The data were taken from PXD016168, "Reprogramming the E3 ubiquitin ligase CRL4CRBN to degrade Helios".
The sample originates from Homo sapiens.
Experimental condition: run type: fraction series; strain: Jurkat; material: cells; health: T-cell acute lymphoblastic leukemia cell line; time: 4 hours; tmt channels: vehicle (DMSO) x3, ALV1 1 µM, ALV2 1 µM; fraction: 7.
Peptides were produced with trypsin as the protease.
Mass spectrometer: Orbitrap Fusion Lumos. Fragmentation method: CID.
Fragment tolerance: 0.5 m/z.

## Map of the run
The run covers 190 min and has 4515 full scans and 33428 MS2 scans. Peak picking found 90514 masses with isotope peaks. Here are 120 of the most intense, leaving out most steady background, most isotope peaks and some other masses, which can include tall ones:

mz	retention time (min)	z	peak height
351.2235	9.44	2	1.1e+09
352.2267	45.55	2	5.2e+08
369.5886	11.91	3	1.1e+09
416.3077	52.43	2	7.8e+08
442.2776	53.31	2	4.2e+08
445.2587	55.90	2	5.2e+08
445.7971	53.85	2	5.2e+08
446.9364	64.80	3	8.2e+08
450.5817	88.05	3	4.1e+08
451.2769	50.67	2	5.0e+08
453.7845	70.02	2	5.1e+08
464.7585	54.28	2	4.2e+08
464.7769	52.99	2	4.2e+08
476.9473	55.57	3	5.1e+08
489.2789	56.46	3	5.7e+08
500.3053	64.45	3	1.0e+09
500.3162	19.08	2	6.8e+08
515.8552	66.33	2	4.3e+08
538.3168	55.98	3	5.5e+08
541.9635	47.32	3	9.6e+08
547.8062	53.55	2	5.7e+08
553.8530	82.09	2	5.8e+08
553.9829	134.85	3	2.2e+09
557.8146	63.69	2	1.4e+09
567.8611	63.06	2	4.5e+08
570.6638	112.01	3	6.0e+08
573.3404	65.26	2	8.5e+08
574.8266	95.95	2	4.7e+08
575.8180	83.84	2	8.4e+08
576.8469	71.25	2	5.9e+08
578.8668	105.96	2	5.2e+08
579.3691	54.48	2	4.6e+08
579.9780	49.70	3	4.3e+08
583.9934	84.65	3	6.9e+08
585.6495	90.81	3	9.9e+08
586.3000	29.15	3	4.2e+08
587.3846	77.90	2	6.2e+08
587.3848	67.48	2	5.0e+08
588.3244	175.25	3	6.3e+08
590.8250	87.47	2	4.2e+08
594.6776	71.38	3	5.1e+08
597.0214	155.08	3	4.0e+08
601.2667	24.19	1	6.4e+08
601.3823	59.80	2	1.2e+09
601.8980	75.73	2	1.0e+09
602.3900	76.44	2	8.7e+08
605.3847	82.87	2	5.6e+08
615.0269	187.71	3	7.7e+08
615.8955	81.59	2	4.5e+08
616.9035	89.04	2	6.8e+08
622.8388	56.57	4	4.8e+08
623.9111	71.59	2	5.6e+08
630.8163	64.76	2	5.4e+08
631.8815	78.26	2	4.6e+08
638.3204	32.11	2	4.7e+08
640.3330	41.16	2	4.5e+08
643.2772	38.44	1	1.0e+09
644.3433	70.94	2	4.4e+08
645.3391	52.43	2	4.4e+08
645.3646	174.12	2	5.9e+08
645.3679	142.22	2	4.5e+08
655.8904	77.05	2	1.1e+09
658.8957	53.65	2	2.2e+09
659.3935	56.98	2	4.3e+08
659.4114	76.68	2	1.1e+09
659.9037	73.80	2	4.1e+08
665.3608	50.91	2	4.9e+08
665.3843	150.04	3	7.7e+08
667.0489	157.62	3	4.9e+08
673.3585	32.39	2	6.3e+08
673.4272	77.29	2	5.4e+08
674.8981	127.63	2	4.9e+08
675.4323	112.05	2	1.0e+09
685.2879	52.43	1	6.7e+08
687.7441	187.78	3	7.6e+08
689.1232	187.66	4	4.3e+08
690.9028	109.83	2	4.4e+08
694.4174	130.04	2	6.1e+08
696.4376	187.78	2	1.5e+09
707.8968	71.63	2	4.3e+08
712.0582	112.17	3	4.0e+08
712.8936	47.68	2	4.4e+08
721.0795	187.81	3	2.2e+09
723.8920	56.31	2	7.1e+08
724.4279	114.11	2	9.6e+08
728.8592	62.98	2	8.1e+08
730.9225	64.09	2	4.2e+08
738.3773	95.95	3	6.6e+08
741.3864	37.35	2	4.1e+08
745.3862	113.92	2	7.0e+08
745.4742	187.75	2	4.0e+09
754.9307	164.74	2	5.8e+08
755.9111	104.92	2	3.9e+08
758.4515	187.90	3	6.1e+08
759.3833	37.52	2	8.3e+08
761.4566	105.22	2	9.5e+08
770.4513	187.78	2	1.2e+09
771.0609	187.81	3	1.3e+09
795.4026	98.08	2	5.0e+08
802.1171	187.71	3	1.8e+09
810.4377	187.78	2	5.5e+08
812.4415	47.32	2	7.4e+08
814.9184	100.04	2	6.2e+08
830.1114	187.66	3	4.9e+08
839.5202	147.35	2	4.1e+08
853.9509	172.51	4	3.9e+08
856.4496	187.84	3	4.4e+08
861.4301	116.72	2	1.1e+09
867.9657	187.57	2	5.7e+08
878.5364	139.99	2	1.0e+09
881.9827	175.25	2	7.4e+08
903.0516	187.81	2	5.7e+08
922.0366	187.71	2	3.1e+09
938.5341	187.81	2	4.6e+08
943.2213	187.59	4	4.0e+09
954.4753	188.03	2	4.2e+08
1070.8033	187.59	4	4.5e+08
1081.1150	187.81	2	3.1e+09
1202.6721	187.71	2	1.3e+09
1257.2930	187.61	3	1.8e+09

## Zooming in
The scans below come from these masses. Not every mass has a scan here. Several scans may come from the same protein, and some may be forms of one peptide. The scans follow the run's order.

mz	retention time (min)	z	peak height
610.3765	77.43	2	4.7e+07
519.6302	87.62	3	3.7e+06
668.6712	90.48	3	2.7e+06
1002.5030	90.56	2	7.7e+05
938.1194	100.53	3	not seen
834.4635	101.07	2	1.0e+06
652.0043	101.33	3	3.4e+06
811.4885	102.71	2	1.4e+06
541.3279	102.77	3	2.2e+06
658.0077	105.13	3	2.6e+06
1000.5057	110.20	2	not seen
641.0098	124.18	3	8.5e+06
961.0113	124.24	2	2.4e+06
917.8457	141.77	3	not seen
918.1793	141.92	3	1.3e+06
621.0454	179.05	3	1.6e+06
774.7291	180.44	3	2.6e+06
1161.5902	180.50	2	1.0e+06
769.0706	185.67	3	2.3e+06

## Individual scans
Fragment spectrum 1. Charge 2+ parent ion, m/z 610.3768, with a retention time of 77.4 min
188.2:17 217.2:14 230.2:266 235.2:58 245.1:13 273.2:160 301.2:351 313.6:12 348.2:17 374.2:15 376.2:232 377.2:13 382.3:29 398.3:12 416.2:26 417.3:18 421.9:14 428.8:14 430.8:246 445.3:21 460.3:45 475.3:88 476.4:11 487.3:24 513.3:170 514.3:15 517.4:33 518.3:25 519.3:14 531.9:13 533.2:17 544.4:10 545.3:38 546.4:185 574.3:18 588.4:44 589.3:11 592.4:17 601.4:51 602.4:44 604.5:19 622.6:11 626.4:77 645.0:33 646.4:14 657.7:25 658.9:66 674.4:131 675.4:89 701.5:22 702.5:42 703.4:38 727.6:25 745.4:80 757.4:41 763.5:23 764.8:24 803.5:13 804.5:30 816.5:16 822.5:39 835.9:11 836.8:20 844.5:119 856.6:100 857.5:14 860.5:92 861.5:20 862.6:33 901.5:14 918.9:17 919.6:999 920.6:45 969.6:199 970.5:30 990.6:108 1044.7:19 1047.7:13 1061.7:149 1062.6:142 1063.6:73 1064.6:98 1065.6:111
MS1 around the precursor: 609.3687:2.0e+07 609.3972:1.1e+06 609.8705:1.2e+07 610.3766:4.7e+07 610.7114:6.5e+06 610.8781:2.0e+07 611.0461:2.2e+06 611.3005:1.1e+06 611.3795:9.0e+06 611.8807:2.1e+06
What each peak is: y1 at 376.2, y2 at 475.3, y3 at 546.4, y4 at 675.4, y5 at 822.5, y6 at 919.6, y6^2+ at 460.3, b1 at 301.2, b3 at 545.3, b4 at 674.4, b5 at 745.4, b6 at 844.5, y5-H2O at 804.5, a1 at 273.2, a3 at 517.4, precursor-H2O^2+ at 601.4, y1 isotope at 377.2, y2 isotope at 476.4, y6 isotope at 920.6
Candidates, best first: {"(tmt)-APFEAVK(tmt)": "very high, 99%"}

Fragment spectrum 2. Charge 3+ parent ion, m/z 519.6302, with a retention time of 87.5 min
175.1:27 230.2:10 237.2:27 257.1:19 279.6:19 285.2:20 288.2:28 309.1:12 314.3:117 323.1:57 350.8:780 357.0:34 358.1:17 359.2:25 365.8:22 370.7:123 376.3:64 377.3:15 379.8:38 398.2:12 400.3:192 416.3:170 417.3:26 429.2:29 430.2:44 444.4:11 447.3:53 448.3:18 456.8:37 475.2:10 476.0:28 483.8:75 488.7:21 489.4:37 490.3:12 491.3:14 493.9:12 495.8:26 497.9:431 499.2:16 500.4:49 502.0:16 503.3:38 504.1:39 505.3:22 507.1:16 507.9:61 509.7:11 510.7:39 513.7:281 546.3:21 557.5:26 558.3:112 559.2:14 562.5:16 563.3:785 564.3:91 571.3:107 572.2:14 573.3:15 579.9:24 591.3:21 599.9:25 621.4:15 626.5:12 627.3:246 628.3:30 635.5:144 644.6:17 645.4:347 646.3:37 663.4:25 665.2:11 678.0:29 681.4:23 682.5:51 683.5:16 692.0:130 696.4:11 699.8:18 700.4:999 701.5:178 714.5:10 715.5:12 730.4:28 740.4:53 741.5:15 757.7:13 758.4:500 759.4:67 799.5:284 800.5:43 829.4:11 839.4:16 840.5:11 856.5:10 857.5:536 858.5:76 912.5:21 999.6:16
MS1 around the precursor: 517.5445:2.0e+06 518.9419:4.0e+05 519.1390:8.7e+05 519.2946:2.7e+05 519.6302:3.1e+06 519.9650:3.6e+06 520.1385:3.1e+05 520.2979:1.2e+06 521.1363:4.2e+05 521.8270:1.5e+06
What each peak is: y1 at 175.1, y2 at 288.2, y3 at 416.3, y4 at 563.3, y5 at 700.4, y5^2+ at 350.8, y6 at 799.5, y7 at 912.5, y7^2+ at 456.8, y8^2+ at 500.4, y10^2+ at 599.9, b1 at 359.2, b2 at 430.2, b3 at 558.3, b4 at 645.4, b5 at 758.4, b5^2+ at 379.8, b6 at 857.5, b6^2+ at 429.2, b7^2+ at 497.9, b8^2+ at 571.3, b9^2+ at 635.5, b10^2+ at 692.0, y4-NH3 at 546.3, b4-H2O at 627.3, b5-H2O at 740.4, b5-H2O^2+ or y9-H2O^3+ at 370.7, y6^2+ or y10^3+ at 400.3, precursor-H2O^3+ at 513.7, y3 isotope at 417.3, b3 isotope at 559.2, b4 isotope at 646.3, y5 isotope at 701.5, b5-H2O isotope at 741.5, b5 isotope at 759.4, y6 isotope at 800.5, b6 isotope at 858.5
Candidates, best first: {"(tmt)-EAQSLVHFQLR": "very high, 99%"}

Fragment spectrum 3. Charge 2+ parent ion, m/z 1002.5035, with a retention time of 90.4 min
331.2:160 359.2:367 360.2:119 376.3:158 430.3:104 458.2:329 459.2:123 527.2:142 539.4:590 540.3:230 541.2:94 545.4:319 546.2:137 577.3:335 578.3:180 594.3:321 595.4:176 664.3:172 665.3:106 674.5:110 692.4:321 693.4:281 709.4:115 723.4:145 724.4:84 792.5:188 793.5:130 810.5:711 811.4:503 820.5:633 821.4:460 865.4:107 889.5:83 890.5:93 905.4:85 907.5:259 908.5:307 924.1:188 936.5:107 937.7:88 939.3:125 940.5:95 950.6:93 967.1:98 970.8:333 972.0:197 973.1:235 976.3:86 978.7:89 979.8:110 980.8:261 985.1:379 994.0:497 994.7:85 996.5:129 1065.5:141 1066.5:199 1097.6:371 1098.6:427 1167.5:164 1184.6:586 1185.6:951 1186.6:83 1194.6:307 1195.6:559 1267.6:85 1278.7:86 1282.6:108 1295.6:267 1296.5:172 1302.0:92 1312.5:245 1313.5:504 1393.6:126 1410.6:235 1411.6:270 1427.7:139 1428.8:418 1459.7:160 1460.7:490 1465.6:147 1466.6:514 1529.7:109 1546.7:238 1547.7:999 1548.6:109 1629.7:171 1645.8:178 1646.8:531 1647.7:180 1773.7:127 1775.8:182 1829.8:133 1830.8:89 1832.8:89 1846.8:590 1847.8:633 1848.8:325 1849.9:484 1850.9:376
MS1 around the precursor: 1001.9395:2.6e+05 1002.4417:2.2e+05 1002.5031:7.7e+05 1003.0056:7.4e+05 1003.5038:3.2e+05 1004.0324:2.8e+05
What each peak is: y1 at 376.3, y2 at 594.3, y3 at 723.4, y4 at 810.5, y6 at 996.5, y7 at 1097.6, y8 at 1184.6, y9 at 1312.5, y10 at 1459.7, y11 at 1546.7, y12 at 1645.8, b1 at 359.2, b2 at 458.2, b3 at 545.4, b4 at 692.4, b5 at 820.5, b6 at 907.5, b8 at 1065.5, b9 at 1194.6, b11 at 1410.6, y2-NH3 at 577.3, y8-NH3 at 1167.5, y11-NH3 at 1529.7, b6-H2O at 889.5, b6-NH3 at 890.5, b11-NH3 at 1393.6, a1 at 331.2, a2 at 430.3, a4 at 664.3, a5 or y4-H2O at 792.5, b1 isotope at 360.2, b2 isotope at 459.2, b3 isotope at 546.2, y3 isotope at 724.4
Candidates, best first: {"(tmt)-EVSFQSTGESEW(diox)K(tmt)": "high, 90%"}

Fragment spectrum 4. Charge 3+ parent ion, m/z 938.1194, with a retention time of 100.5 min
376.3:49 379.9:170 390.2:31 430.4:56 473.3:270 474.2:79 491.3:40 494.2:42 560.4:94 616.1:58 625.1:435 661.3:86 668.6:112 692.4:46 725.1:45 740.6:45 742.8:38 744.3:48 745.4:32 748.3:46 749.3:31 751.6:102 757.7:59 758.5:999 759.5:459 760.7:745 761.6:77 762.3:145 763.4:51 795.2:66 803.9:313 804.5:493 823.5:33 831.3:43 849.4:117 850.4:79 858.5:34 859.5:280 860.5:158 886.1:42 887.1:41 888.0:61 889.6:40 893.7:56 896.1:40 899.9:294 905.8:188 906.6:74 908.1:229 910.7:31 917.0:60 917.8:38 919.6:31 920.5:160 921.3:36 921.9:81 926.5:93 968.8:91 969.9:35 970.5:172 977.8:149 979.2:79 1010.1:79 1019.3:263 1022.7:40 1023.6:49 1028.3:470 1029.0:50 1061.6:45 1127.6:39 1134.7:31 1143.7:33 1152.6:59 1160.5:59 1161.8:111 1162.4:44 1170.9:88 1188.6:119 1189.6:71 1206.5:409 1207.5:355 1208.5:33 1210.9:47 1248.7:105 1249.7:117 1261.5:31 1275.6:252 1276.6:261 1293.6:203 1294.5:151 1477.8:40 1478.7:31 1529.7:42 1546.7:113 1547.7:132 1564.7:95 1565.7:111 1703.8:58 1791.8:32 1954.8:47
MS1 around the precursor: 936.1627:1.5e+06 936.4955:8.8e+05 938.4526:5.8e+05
What each peak is: y1 at 376.3, y2 at 473.3, y3 at 560.4, y4 at 661.3, y5 at 758.5, y5^2+ at 379.9, y6 at 859.5, y6^2+ at 430.4, y7 at 1022.7, y9 at 1248.7, y9^2+ at 625.1, y10^2+ at 668.6, y12^2+ at 760.7, y13^2+ at 803.9, b2 at 494.2, b4 at 692.4, b8 at 1206.5, b9 at 1293.6, b11 at 1477.8, b12 at 1564.7, b13^2+ at 831.3, b14^2+ at 896.1, b15^2+ at 977.8, b16^2+ at 1028.3, b19^2+ at 1170.9, y8-NH3 at 1134.7, y12-H2O^2+ at 751.6, b6-H2O at 858.5, b8-H2O at 1188.6, b9-H2O at 1275.6, b9-NH3 at 1276.6, b12-H2O at 1546.7, b16-H3PO4^2+ at 979.2, y20-H3PO4^2+ or b19-H2O^2+ at 1161.8, precursor-H3PO4^3+ at 905.8, y2 isotope at 474.2, y5 isotope at 759.5, y6 isotope at 860.5, b8-H2O isotope at 1189.6, b8 isotope at 1207.5, b9 isotope at 1294.5, b11 isotope at 1478.7, b12-H2O isotope at 1547.7, b12 isotope at 1565.7
Candidates, best first: {"(tmt)-YTPTSPS(ph)YSPSSPEYTPTSPK(tmt)": "low, 55%", "(tmt)-YTPTS(ph)PSYSPSSPEYTPTSPK(tmt)": "very low, 30%"}
The fragments leave the site open.

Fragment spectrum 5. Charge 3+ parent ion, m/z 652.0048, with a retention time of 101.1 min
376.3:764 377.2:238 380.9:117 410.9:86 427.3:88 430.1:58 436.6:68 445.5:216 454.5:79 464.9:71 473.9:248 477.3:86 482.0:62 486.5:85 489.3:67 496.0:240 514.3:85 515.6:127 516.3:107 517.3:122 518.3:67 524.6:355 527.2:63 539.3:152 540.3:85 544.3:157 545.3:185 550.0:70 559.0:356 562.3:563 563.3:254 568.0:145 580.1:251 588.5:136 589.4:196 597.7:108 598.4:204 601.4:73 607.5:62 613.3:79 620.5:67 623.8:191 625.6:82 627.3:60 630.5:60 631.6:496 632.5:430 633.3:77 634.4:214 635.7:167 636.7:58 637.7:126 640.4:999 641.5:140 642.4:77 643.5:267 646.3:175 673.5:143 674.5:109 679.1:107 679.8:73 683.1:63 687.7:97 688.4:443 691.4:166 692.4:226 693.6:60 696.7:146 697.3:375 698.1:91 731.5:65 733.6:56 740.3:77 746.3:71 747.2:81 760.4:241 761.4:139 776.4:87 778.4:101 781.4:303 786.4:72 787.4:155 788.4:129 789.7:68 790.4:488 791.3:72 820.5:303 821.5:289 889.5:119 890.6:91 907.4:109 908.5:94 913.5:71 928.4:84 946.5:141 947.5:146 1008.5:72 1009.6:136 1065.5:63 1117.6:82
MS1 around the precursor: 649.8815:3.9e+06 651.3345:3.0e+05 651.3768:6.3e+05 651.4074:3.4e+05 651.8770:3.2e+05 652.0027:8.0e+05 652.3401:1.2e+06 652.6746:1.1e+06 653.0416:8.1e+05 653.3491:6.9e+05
Compared with scan 3, the neutral mass is about 50.00 Da lighter. Recurring here: that scan's b3, b4, b5, b6, b8 and y1. Moved by the same mass: that scan's y4 to 760.4, y6 to 946.5.
What each peak is: y1 at 376.3, y2 at 562.3, y3 at 691.4, y4 at 760.4, y4^2+ at 380.9, y5 at 889.5, y6 at 946.5, y6^2+ at 473.9, y7^2+ at 524.6, y8^2+ at 568.0, b3 at 545.3, b4 at 692.4, b5 at 820.5, b6 at 907.4, b7 at 1008.5, b8 at 1065.5, b11^2+ at 697.3, y2-H2O at 544.3, precursor-H2O^3+ at 646.3, y1 isotope at 377.2, y2 isotope at 563.3, b4 isotope at 693.6, y4 isotope at 761.4
Candidates, best first: {"(tmt)-EVSFQSTGES(-h2o)EWK(tmt)": "low, 50%", "(tmt)-EVSFQSTGE(-h2o)SEWK(tmt)": "very low, 25%", "(tmt)-EVSFQSTGESE(-h2o)WK(tmt)": "very low, 10%"}
The fragments leave the site open.

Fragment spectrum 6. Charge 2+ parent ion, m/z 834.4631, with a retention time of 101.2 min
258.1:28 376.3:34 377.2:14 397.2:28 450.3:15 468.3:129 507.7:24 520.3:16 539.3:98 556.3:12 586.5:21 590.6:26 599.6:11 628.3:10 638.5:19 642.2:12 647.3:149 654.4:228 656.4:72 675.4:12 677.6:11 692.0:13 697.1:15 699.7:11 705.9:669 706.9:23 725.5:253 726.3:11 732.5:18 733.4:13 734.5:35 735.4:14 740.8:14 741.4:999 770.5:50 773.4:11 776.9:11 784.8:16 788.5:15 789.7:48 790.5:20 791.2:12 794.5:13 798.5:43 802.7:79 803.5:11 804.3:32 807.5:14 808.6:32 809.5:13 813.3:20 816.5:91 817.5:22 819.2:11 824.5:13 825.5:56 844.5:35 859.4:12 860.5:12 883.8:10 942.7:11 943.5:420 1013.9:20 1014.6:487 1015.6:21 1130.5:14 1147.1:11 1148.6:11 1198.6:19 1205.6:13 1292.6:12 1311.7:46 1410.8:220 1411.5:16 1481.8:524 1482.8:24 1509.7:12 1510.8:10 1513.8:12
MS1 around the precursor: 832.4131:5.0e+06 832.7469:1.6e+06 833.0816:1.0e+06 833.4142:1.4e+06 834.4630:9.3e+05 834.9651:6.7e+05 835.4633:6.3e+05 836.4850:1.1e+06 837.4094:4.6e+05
What each peak is: y3 at 258.1, y8 at 725.5, b6 at 844.5, b7 at 943.5, b8 at 1014.6, b11 at 1311.7, b12 at 1410.8, b13 at 1481.8, y6-H2O at 539.3, b2-H2O at 397.2, a6 at 816.5, y7 or b4-H2O at 654.4, precursor-H2O^2+ at 825.5, y8 isotope at 726.3, b8 isotope at 1015.6, b13 isotope at 1482.8
Candidates, best first: {"(tmt)-QGQETAVAPSLVAPA": "very high, 99%"}

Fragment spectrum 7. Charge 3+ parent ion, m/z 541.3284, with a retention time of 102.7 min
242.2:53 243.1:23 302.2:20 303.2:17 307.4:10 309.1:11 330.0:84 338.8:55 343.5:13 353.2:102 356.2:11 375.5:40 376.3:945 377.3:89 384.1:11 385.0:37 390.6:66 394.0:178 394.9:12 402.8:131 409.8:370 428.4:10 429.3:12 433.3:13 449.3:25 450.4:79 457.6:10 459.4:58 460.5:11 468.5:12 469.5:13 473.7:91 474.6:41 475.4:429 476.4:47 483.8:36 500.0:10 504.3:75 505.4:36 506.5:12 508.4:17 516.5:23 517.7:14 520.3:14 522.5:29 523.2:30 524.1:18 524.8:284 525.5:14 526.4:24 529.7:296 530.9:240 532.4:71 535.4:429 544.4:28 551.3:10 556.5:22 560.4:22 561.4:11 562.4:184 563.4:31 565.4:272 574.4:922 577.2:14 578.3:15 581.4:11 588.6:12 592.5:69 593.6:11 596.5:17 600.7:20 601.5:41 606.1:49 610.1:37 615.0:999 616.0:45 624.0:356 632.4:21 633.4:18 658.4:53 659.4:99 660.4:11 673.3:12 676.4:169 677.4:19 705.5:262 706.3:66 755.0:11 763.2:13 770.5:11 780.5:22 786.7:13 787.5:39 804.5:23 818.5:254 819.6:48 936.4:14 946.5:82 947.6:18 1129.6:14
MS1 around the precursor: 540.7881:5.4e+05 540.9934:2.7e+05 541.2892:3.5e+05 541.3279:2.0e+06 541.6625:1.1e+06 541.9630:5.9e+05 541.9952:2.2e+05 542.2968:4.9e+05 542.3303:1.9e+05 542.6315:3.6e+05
What each peak is: y1 at 376.3, y2 at 475.4, y3 at 562.4, y4 at 676.4, y4^2+ at 338.8, y5 at 804.5, y5^2+ at 402.8, y6^2+ at 459.4, b3 at 592.5, b4 at 705.5, b4^2+ at 353.2, b5 at 818.5, b5^2+ at 409.8, b6 at 946.5, b6^2+ at 473.7, b9^2+ at 624.0, y3-H2O at 544.4, y4-H2O at 658.4, y4-NH3 at 659.4, y5-NH3 at 787.5, y5-H2O^2+ at 394.0, b8-H2O^2+ at 565.4, b9-H2O^2+ at 615.0, b8^2+ or b3-H2O at 574.4, precursor-H2O^3+ at 535.4, y1 isotope at 377.3, y2 isotope at 476.4, y3 isotope at 563.4, b3 isotope at 593.6, y4-NH3 isotope at 660.4, y4 isotope at 677.4, b4 isotope at 706.3, b5 isotope at 819.6, b6 isotope at 947.6
Candidates, best first: {"(tmt)-AQYLLQNSVK(tmt)": "very high, 99%"}

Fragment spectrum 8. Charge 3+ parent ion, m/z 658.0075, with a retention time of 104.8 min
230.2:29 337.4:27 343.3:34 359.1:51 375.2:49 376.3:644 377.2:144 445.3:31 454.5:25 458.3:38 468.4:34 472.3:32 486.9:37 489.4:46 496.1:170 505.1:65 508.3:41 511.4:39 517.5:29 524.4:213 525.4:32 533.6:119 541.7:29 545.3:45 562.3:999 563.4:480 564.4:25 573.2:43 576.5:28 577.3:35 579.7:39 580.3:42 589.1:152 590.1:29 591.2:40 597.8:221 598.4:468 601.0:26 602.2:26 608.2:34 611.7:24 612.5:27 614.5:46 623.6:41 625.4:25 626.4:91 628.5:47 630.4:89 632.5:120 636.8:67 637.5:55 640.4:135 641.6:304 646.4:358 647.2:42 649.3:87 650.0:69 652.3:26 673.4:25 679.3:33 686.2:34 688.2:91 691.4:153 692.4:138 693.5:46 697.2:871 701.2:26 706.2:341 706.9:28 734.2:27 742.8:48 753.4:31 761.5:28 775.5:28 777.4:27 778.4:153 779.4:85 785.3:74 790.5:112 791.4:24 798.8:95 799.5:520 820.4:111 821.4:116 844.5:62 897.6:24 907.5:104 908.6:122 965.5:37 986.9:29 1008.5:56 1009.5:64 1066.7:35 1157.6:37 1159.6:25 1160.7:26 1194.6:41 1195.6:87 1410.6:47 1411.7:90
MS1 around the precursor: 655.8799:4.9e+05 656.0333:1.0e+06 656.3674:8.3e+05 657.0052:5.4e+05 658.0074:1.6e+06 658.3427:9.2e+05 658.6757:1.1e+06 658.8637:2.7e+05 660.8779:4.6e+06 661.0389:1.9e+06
Relative to scan 3, the neutral mass is about 31.99 Da lighter. Recurring here: scan 3's b1, b2, b5, b9, b11 and y1. Shifted by that mass: scan 3's y2 to 562.3, y3 to 691.4, y4 to 778.4.
What each peak is: y1 at 376.3, y2 at 562.3, y3 at 691.4, y4 at 778.4, b1 at 359.1, b2 at 458.3, b5 at 820.4, b7 at 1008.5, b9 at 1194.6, b9^2+ at 597.8, b10^2+ at 641.6, b11 at 1410.6, b11^2+ at 706.2, y3-H2O at 673.4, b8-H2O^2+ or y7-H2O^2+ at 524.4, y7^2+ or b8^2+ at 533.6, b10-H2O^2+ or y9-NH3^2+ at 632.5, y5 or b6 at 907.5, y1 isotope at 377.2, y2 isotope at 563.4, y4 isotope at 779.4
Candidates, best first: {"(tmt)-EVSFQSTGESEWK(tmt)": "very high, 99%"}

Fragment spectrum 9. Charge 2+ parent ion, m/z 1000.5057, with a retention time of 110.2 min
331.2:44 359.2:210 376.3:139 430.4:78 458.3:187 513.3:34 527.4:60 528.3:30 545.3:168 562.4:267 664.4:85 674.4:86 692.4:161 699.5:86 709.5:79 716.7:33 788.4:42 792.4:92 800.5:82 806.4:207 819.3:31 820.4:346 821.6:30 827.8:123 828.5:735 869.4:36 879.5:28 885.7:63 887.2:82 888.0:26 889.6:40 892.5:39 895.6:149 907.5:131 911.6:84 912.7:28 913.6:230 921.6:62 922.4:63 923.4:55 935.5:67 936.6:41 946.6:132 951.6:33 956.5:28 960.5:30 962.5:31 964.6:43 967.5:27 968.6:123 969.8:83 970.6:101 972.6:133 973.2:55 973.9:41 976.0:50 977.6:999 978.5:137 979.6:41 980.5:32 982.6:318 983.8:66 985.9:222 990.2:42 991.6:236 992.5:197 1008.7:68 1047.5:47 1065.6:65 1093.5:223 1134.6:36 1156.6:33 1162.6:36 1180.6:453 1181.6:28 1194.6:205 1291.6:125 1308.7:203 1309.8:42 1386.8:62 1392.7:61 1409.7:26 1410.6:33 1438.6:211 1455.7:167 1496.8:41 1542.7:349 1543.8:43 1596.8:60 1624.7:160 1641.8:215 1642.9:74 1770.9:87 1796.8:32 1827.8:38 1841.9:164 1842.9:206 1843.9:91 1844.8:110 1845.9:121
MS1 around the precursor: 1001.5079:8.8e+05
Against scan 8, this peptide measures about 28.00 Da heavier. Recurring here: that scan's b1, b2, b5, b7, b9, y1 and y2. Moved by the same mass: that scan's b11 to 1438.6, y4 to 806.4.
What each peak is: y1 at 376.3, y2 at 562.4, y4 at 806.4, y5 at 935.5, y6 at 992.5, y7 at 1093.5, y8 at 1180.6, y9 at 1308.7, y10 at 1455.7, y11 at 1542.7, y12 at 1641.8, b1 at 359.2, b2 at 458.3, b3 at 545.3, b4 at 692.4, b5 at 820.4, b6 at 907.5, b7 at 1008.7, b8 at 1065.6, b9 at 1194.6, b11 at 1438.6, b12 at 1624.7, y4-H2O at 788.4, y8-H2O at 1162.6, b3-H2O at 527.4, b6-H2O at 889.6, b8-H2O at 1047.5, a1 at 331.2, a2 at 430.4, a4 at 664.4, a5 at 792.4, a6 at 879.5, a11 at 1410.6, a12 at 1596.8, b4-H2O or y3-NH3 at 674.4, b10-H2O or y9-NH3 at 1291.6, precursor-H2O^2+ at 991.6, y5 isotope at 936.6, y8 isotope at 1181.6, y9 isotope at 1309.8, y11 isotope at 1543.8, y12 isotope at 1642.9
Candidates, best first: {"(tmt)-EVSFQSTGES(fo)EWK(tmt)": "high, 90%"}

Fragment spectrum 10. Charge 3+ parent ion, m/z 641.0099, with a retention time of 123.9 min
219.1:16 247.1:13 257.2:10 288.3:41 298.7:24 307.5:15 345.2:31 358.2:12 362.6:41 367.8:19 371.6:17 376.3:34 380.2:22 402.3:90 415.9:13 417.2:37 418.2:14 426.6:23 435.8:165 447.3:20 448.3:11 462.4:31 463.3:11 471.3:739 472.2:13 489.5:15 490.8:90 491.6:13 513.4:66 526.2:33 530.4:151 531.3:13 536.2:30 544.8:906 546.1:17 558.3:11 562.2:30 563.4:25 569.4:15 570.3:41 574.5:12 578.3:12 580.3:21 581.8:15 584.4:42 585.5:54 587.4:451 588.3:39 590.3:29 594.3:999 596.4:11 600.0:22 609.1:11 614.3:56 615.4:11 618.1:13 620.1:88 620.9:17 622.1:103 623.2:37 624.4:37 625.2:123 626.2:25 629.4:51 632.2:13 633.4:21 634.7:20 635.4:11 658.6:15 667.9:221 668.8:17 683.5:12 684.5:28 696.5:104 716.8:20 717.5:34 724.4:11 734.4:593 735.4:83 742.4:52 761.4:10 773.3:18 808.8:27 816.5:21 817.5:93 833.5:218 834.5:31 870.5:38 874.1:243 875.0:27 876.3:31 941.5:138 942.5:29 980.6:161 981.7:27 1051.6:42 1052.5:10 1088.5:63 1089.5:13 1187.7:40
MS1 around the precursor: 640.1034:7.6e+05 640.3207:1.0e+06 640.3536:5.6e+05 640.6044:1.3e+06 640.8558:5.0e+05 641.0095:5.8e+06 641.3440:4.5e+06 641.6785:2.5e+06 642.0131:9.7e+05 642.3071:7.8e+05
What each peak is: y2 at 288.3, y3 at 402.3, y4 at 530.4, y5 at 587.4, y6 at 734.4, y7 at 833.5, y7^2+ at 417.2, y8 at 980.6, y8^2+ at 490.8, y9 at 1051.6, y10^2+ at 590.3, b1 at 345.2, b4 at 614.3, b5 at 742.4, b6 at 870.5, b6^2+ at 435.8, b7 at 941.5, b7^2+ at 471.3, b8 at 1088.5, b8^2+ at 544.8, b9 at 1187.7, b9^2+ at 594.3, b10^2+ at 667.9, b11^2+ at 696.5, b13^2+ at 817.5, b14^2+ at 874.1, y5-NH3 at 570.3, y6-NH3 at 717.5, y7-NH3 at 816.5, y4 isotope at 531.3, y5 isotope at 588.3, b4 isotope at 615.4, y6 isotope at 735.4, y7 isotope at 834.5, b7 isotope at 942.5, y8 isotope at 981.7, y9 isotope at 1052.5, b8 isotope at 1089.5
Candidates, best first: {"(tmt)-DPATQQAFVFGQNLR": "very high, 99%"}

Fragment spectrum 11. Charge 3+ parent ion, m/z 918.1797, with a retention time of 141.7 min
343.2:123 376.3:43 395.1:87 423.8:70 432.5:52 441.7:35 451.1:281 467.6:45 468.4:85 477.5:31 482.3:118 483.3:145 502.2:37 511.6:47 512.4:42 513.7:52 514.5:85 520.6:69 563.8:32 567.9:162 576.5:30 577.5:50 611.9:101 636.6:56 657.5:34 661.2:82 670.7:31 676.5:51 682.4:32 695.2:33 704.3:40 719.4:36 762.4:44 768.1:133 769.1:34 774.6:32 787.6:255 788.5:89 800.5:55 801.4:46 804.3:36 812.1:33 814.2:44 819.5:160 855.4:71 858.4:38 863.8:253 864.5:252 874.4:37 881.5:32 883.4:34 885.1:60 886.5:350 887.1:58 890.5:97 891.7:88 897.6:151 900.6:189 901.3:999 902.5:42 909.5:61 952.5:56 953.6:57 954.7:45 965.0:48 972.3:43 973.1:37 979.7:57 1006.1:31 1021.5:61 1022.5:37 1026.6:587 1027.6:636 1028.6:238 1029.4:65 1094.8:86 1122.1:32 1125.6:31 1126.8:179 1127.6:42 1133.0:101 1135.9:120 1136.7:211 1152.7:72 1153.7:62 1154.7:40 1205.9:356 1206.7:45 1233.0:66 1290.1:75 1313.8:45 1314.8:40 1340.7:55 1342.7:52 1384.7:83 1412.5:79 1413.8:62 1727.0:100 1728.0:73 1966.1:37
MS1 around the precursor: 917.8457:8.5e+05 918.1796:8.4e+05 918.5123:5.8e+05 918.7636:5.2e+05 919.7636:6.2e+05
What each peak is: y4 at 482.3, y7 at 787.6, y8 at 858.4, y10 at 1026.6, y11 at 1125.6, y13 at 1340.7, y15^2+ at 800.5, y17^2+ at 900.6, b1 at 343.2, b4 at 636.6, b7 at 881.5, b8 at 952.5, b10 at 1152.7, b15^2+ at 863.8, b21^2+ at 1135.9, b23^2+ at 1233.0, b6-H2O at 762.4, b21-H2O^2+ at 1126.8, y7 isotope at 788.5, b10 isotope at 1153.7
Candidates, best first: {"(tmt)-LPPVGSTASLC(cam)VSQVPAAPAHPPLR via the M+1 peak": "very high, 99%"}

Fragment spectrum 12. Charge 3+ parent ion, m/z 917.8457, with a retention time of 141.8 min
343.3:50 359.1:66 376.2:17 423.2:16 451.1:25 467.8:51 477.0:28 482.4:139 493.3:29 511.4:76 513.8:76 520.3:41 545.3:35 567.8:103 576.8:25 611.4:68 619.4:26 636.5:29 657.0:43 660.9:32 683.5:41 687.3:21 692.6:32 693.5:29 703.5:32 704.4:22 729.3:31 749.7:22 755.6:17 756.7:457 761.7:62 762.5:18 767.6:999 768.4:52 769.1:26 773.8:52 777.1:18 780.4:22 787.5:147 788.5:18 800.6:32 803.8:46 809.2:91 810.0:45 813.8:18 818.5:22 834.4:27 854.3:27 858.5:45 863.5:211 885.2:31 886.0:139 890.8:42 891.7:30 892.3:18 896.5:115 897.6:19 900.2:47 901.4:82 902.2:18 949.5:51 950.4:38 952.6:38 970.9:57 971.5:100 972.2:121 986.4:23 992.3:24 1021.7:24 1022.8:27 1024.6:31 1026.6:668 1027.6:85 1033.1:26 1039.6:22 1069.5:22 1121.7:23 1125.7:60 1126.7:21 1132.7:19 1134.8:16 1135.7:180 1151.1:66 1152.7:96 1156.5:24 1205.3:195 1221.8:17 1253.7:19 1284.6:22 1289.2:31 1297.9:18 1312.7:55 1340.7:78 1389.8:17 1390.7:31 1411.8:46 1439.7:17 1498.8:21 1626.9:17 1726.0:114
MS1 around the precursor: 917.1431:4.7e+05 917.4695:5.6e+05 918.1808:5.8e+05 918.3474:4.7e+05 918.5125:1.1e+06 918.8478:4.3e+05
What each peak is: y4 at 482.4, y5 at 619.4, y7 at 787.5, y8 at 858.5, y10 at 1026.6, y10^2+ at 513.8, y11 at 1125.7, y12 at 1253.7, y13 at 1340.7, y15^2+ at 800.6, y24^2+ at 1205.3, b1 at 343.3, b4 at 636.5, b6 at 780.4, b8 at 952.6, b9 at 1039.6, b10 at 1152.7, b11 at 1312.7, b12 at 1411.8, b13 at 1498.8, b14 at 1626.9, b15 at 1726.0, b21^2+ at 1135.7, b24^2+ at 1289.2, b15^2+ or b7-H2O at 863.5, y7 isotope at 788.5, y10 isotope at 1027.6
Candidates, best first: {"(tmt)-LPPVGSTASLC(cam)VSQVPAAPAHPPLR": "very high, 99%"}

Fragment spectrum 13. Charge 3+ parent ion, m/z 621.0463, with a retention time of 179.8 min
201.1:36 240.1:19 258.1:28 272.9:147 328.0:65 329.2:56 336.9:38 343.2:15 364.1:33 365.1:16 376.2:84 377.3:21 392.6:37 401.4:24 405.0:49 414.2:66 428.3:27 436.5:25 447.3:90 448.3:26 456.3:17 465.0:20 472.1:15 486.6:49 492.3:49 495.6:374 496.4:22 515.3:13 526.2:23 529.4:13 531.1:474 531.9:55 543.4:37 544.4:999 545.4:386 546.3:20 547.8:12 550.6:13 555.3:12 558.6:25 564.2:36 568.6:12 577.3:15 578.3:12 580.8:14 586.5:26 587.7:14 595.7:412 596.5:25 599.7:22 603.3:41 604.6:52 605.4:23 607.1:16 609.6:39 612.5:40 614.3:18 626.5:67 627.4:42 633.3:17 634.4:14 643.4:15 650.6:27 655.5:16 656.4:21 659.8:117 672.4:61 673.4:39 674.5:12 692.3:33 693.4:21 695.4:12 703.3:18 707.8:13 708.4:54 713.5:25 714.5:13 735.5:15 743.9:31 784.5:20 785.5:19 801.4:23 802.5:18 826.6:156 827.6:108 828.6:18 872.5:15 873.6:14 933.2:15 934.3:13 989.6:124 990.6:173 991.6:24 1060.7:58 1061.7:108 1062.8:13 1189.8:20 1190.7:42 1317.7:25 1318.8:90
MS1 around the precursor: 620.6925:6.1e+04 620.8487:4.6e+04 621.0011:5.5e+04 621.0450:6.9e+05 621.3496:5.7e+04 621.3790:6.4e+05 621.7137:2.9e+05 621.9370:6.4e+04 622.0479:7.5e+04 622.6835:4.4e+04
What each peak is: y1 at 376.2, y2 at 447.3, y3 at 544.4, y3^2+ at 272.9, y4 at 672.4, y5 at 801.4, y5^2+ at 401.4, y6 at 872.5, b4 at 626.5, b5 at 713.5, b6 at 826.6, b7 at 989.6, b7^2+ at 495.6, b8 at 1060.7, b8^2+ at 531.1, b9^2+ at 595.7, b10 at 1317.7, b10^2+ at 659.8, y5-NH3 at 784.5, y1 isotope at 377.3, y2 isotope at 448.3, y3 isotope at 545.4, b5 isotope at 714.5, b6 isotope at 827.6
Candidates, best first: {"(tmt)-LLGISLYAEQPAK(tmt)": "very high, 99%"}

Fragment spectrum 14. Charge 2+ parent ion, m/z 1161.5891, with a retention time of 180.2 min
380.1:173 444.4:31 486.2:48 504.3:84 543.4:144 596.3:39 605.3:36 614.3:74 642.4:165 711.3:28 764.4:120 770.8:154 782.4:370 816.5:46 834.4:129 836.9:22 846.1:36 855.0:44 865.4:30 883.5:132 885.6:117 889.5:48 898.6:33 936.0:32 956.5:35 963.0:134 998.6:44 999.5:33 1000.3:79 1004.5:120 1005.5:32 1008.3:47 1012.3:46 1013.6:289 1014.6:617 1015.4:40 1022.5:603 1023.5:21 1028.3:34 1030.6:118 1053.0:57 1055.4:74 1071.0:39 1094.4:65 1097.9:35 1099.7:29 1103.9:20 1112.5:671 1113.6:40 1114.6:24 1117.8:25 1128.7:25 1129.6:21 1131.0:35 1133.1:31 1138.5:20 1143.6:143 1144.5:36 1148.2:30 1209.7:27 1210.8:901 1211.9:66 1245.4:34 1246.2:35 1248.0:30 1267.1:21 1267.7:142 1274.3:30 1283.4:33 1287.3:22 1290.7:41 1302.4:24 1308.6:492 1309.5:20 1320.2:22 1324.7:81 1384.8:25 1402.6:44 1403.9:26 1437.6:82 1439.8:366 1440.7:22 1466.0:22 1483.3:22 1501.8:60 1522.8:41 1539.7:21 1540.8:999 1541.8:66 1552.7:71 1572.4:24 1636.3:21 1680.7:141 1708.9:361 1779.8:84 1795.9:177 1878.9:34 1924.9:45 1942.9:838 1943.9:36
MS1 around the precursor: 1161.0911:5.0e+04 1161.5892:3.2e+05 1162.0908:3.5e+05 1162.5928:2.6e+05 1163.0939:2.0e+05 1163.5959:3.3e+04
What each peak is: y3 at 380.1, y5 at 614.3, y7 at 782.4, y8 at 883.5, y11 at 1112.5, y13 at 1308.6, y14 at 1437.6, y15 at 1552.7, y16 at 1680.7, y17 at 1779.8, y18 at 1878.9, b2 at 444.4, b3 at 543.4, b4 at 642.4, b6 at 885.6, b7 at 1014.6, b9 at 1210.8, b10 at 1267.7, b11 at 1324.7, b12 at 1439.8, b13 at 1540.8, b15 at 1708.9, b16 at 1795.9, b17 at 1942.9, y5-H2O at 596.3, y7-H2O at 764.4, y8-H2O at 865.4, y13-H2O at 1290.7, b13-H2O at 1522.8, b17-H2O at 1924.9, y11 isotope at 1113.6, b9 isotope at 1211.9, y13 isotope at 1309.5, b12 isotope at 1440.7, b13 isotope at 1541.8, b17 isotope at 1943.9
Candidates, best first: {"(tmt)-TLVVQDEPVGGDTPASFTPY": "very high, 99%"}

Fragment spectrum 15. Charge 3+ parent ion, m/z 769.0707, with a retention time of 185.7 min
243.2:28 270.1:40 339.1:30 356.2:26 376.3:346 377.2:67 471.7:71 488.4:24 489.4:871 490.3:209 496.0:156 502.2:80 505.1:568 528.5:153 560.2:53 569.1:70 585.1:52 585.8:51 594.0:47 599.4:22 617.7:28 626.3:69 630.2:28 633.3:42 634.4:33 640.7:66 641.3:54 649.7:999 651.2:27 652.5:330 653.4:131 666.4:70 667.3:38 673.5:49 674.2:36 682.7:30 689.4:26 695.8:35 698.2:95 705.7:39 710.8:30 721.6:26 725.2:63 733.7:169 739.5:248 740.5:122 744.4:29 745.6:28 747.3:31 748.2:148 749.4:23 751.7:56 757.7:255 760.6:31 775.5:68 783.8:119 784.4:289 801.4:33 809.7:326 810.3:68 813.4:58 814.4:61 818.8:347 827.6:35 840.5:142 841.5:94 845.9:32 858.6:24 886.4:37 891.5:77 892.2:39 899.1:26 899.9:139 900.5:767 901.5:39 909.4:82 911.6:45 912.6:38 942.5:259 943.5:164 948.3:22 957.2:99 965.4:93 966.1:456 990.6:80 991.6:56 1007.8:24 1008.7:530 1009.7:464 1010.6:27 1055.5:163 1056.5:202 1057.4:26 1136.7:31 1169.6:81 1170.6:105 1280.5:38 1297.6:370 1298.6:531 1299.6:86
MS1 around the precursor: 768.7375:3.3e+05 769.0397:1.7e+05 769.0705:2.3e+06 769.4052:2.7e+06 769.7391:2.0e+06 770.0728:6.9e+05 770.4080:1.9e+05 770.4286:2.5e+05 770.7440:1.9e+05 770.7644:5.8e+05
What each peak is: y1 at 376.3, y2 at 489.4, y3 at 652.5, y4 at 739.5, y5 at 840.5, y6 at 911.6, y7 at 1008.7, y7^2+ at 505.1, y8 at 1136.7, b3 at 666.4, b4 at 813.4, b5 at 942.5, b6 at 1055.5, b6^2+ at 528.5, b7 at 1169.6, b8 at 1297.6, b8^2+ at 649.7, b9^2+ at 698.2, b10^2+ at 733.7, b11^2+ at 783.8, b13^2+ at 909.4, b14^2+ at 965.4, y7-H2O at 990.6, y7-H2O^2+ at 496.0, b13-H2O^2+ at 899.9, y1 isotope at 377.2, y2 isotope at 490.3, y3 isotope at 653.4, b3 isotope at 667.3, y4 isotope at 740.5, y5 isotope at 841.5, b5 isotope at 943.5
Candidates, best first: {"(tmt)-C(cam)FEFELNQPATSYLK(tmt)": "very high, 99%"}

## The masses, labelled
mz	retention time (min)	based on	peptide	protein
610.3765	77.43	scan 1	(tmt)-APFEAVK(tmt)	KDM3B
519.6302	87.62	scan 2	(tmt)-EAQSLVHFQLR	PLEKHG4
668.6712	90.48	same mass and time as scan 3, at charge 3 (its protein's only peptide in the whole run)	(tmt)-EVSFQSTGESEW(diox)K(tmt)	C1QBP (rests on one peptide)
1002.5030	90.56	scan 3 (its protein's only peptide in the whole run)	(tmt)-EVSFQSTGESEW(diox)K(tmt)	C1QBP (rests on one peptide)
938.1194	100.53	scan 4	(tmt)-YTPTSPS(ph)YSPSSPEYTPTSPK(tmt) (site uncertain)	POLR2A
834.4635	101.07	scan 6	(tmt)-QGQETAVAPSLVAPA	MAPRE1
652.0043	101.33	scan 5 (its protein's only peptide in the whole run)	(tmt)-EVSFQSTGES(-h2o)EWK(tmt) (site uncertain)	C1QBP (rests on one peptide)
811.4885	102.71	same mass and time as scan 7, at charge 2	(tmt)-AQYLLQNSVK(tmt)	HNRNPK
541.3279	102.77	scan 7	(tmt)-AQYLLQNSVK(tmt)	HNRNPK
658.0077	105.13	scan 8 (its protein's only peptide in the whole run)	(tmt)-EVSFQSTGESEWK(tmt)	C1QBP (rests on one peptide)
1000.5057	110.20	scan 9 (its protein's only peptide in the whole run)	(tmt)-EVSFQSTGES(fo)EWK(tmt)	C1QBP (rests on one peptide)
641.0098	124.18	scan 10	(tmt)-DPATQQAFVFGQNLR	RANBP3
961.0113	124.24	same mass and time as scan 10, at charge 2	(tmt)-DPATQQAFVFGQNLR	RANBP3
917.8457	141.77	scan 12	(tmt)-LPPVGSTASLC(cam)VSQVPAAPAHPPLR	PLEKHG4
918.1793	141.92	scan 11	(tmt)-LPPVGSTASLC(cam)VSQVPAAPAHPPLR via the M+1 peak	PLEKHG4
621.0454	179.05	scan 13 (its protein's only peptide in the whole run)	(tmt)-LLGISLYAEQPAK(tmt)	MIPEP (rests on one peptide)
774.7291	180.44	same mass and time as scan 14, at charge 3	(tmt)-TLVVQDEPVGGDTPASFTPY	KDM3B
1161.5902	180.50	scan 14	(tmt)-TLVVQDEPVGGDTPASFTPY	KDM3B
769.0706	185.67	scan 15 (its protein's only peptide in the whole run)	(tmt)-C(cam)FEFELNQPATSYLK(tmt)	FBXL3 (rests on one peptide)

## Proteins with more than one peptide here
- Scans 1 and 14: 2 peptides of Lysine-specific demethylase 3B (KDM3B, Q7LBC6). These scans cover residues 366-385 and 789-795 of its 1761 residues.
- Scans 2, 11 and 12: 2 peptides of Puratrophin-1 (PLEKHG4, Q58EX7). These scans cover residues 649-673 and 893-903 of its 1191 residues.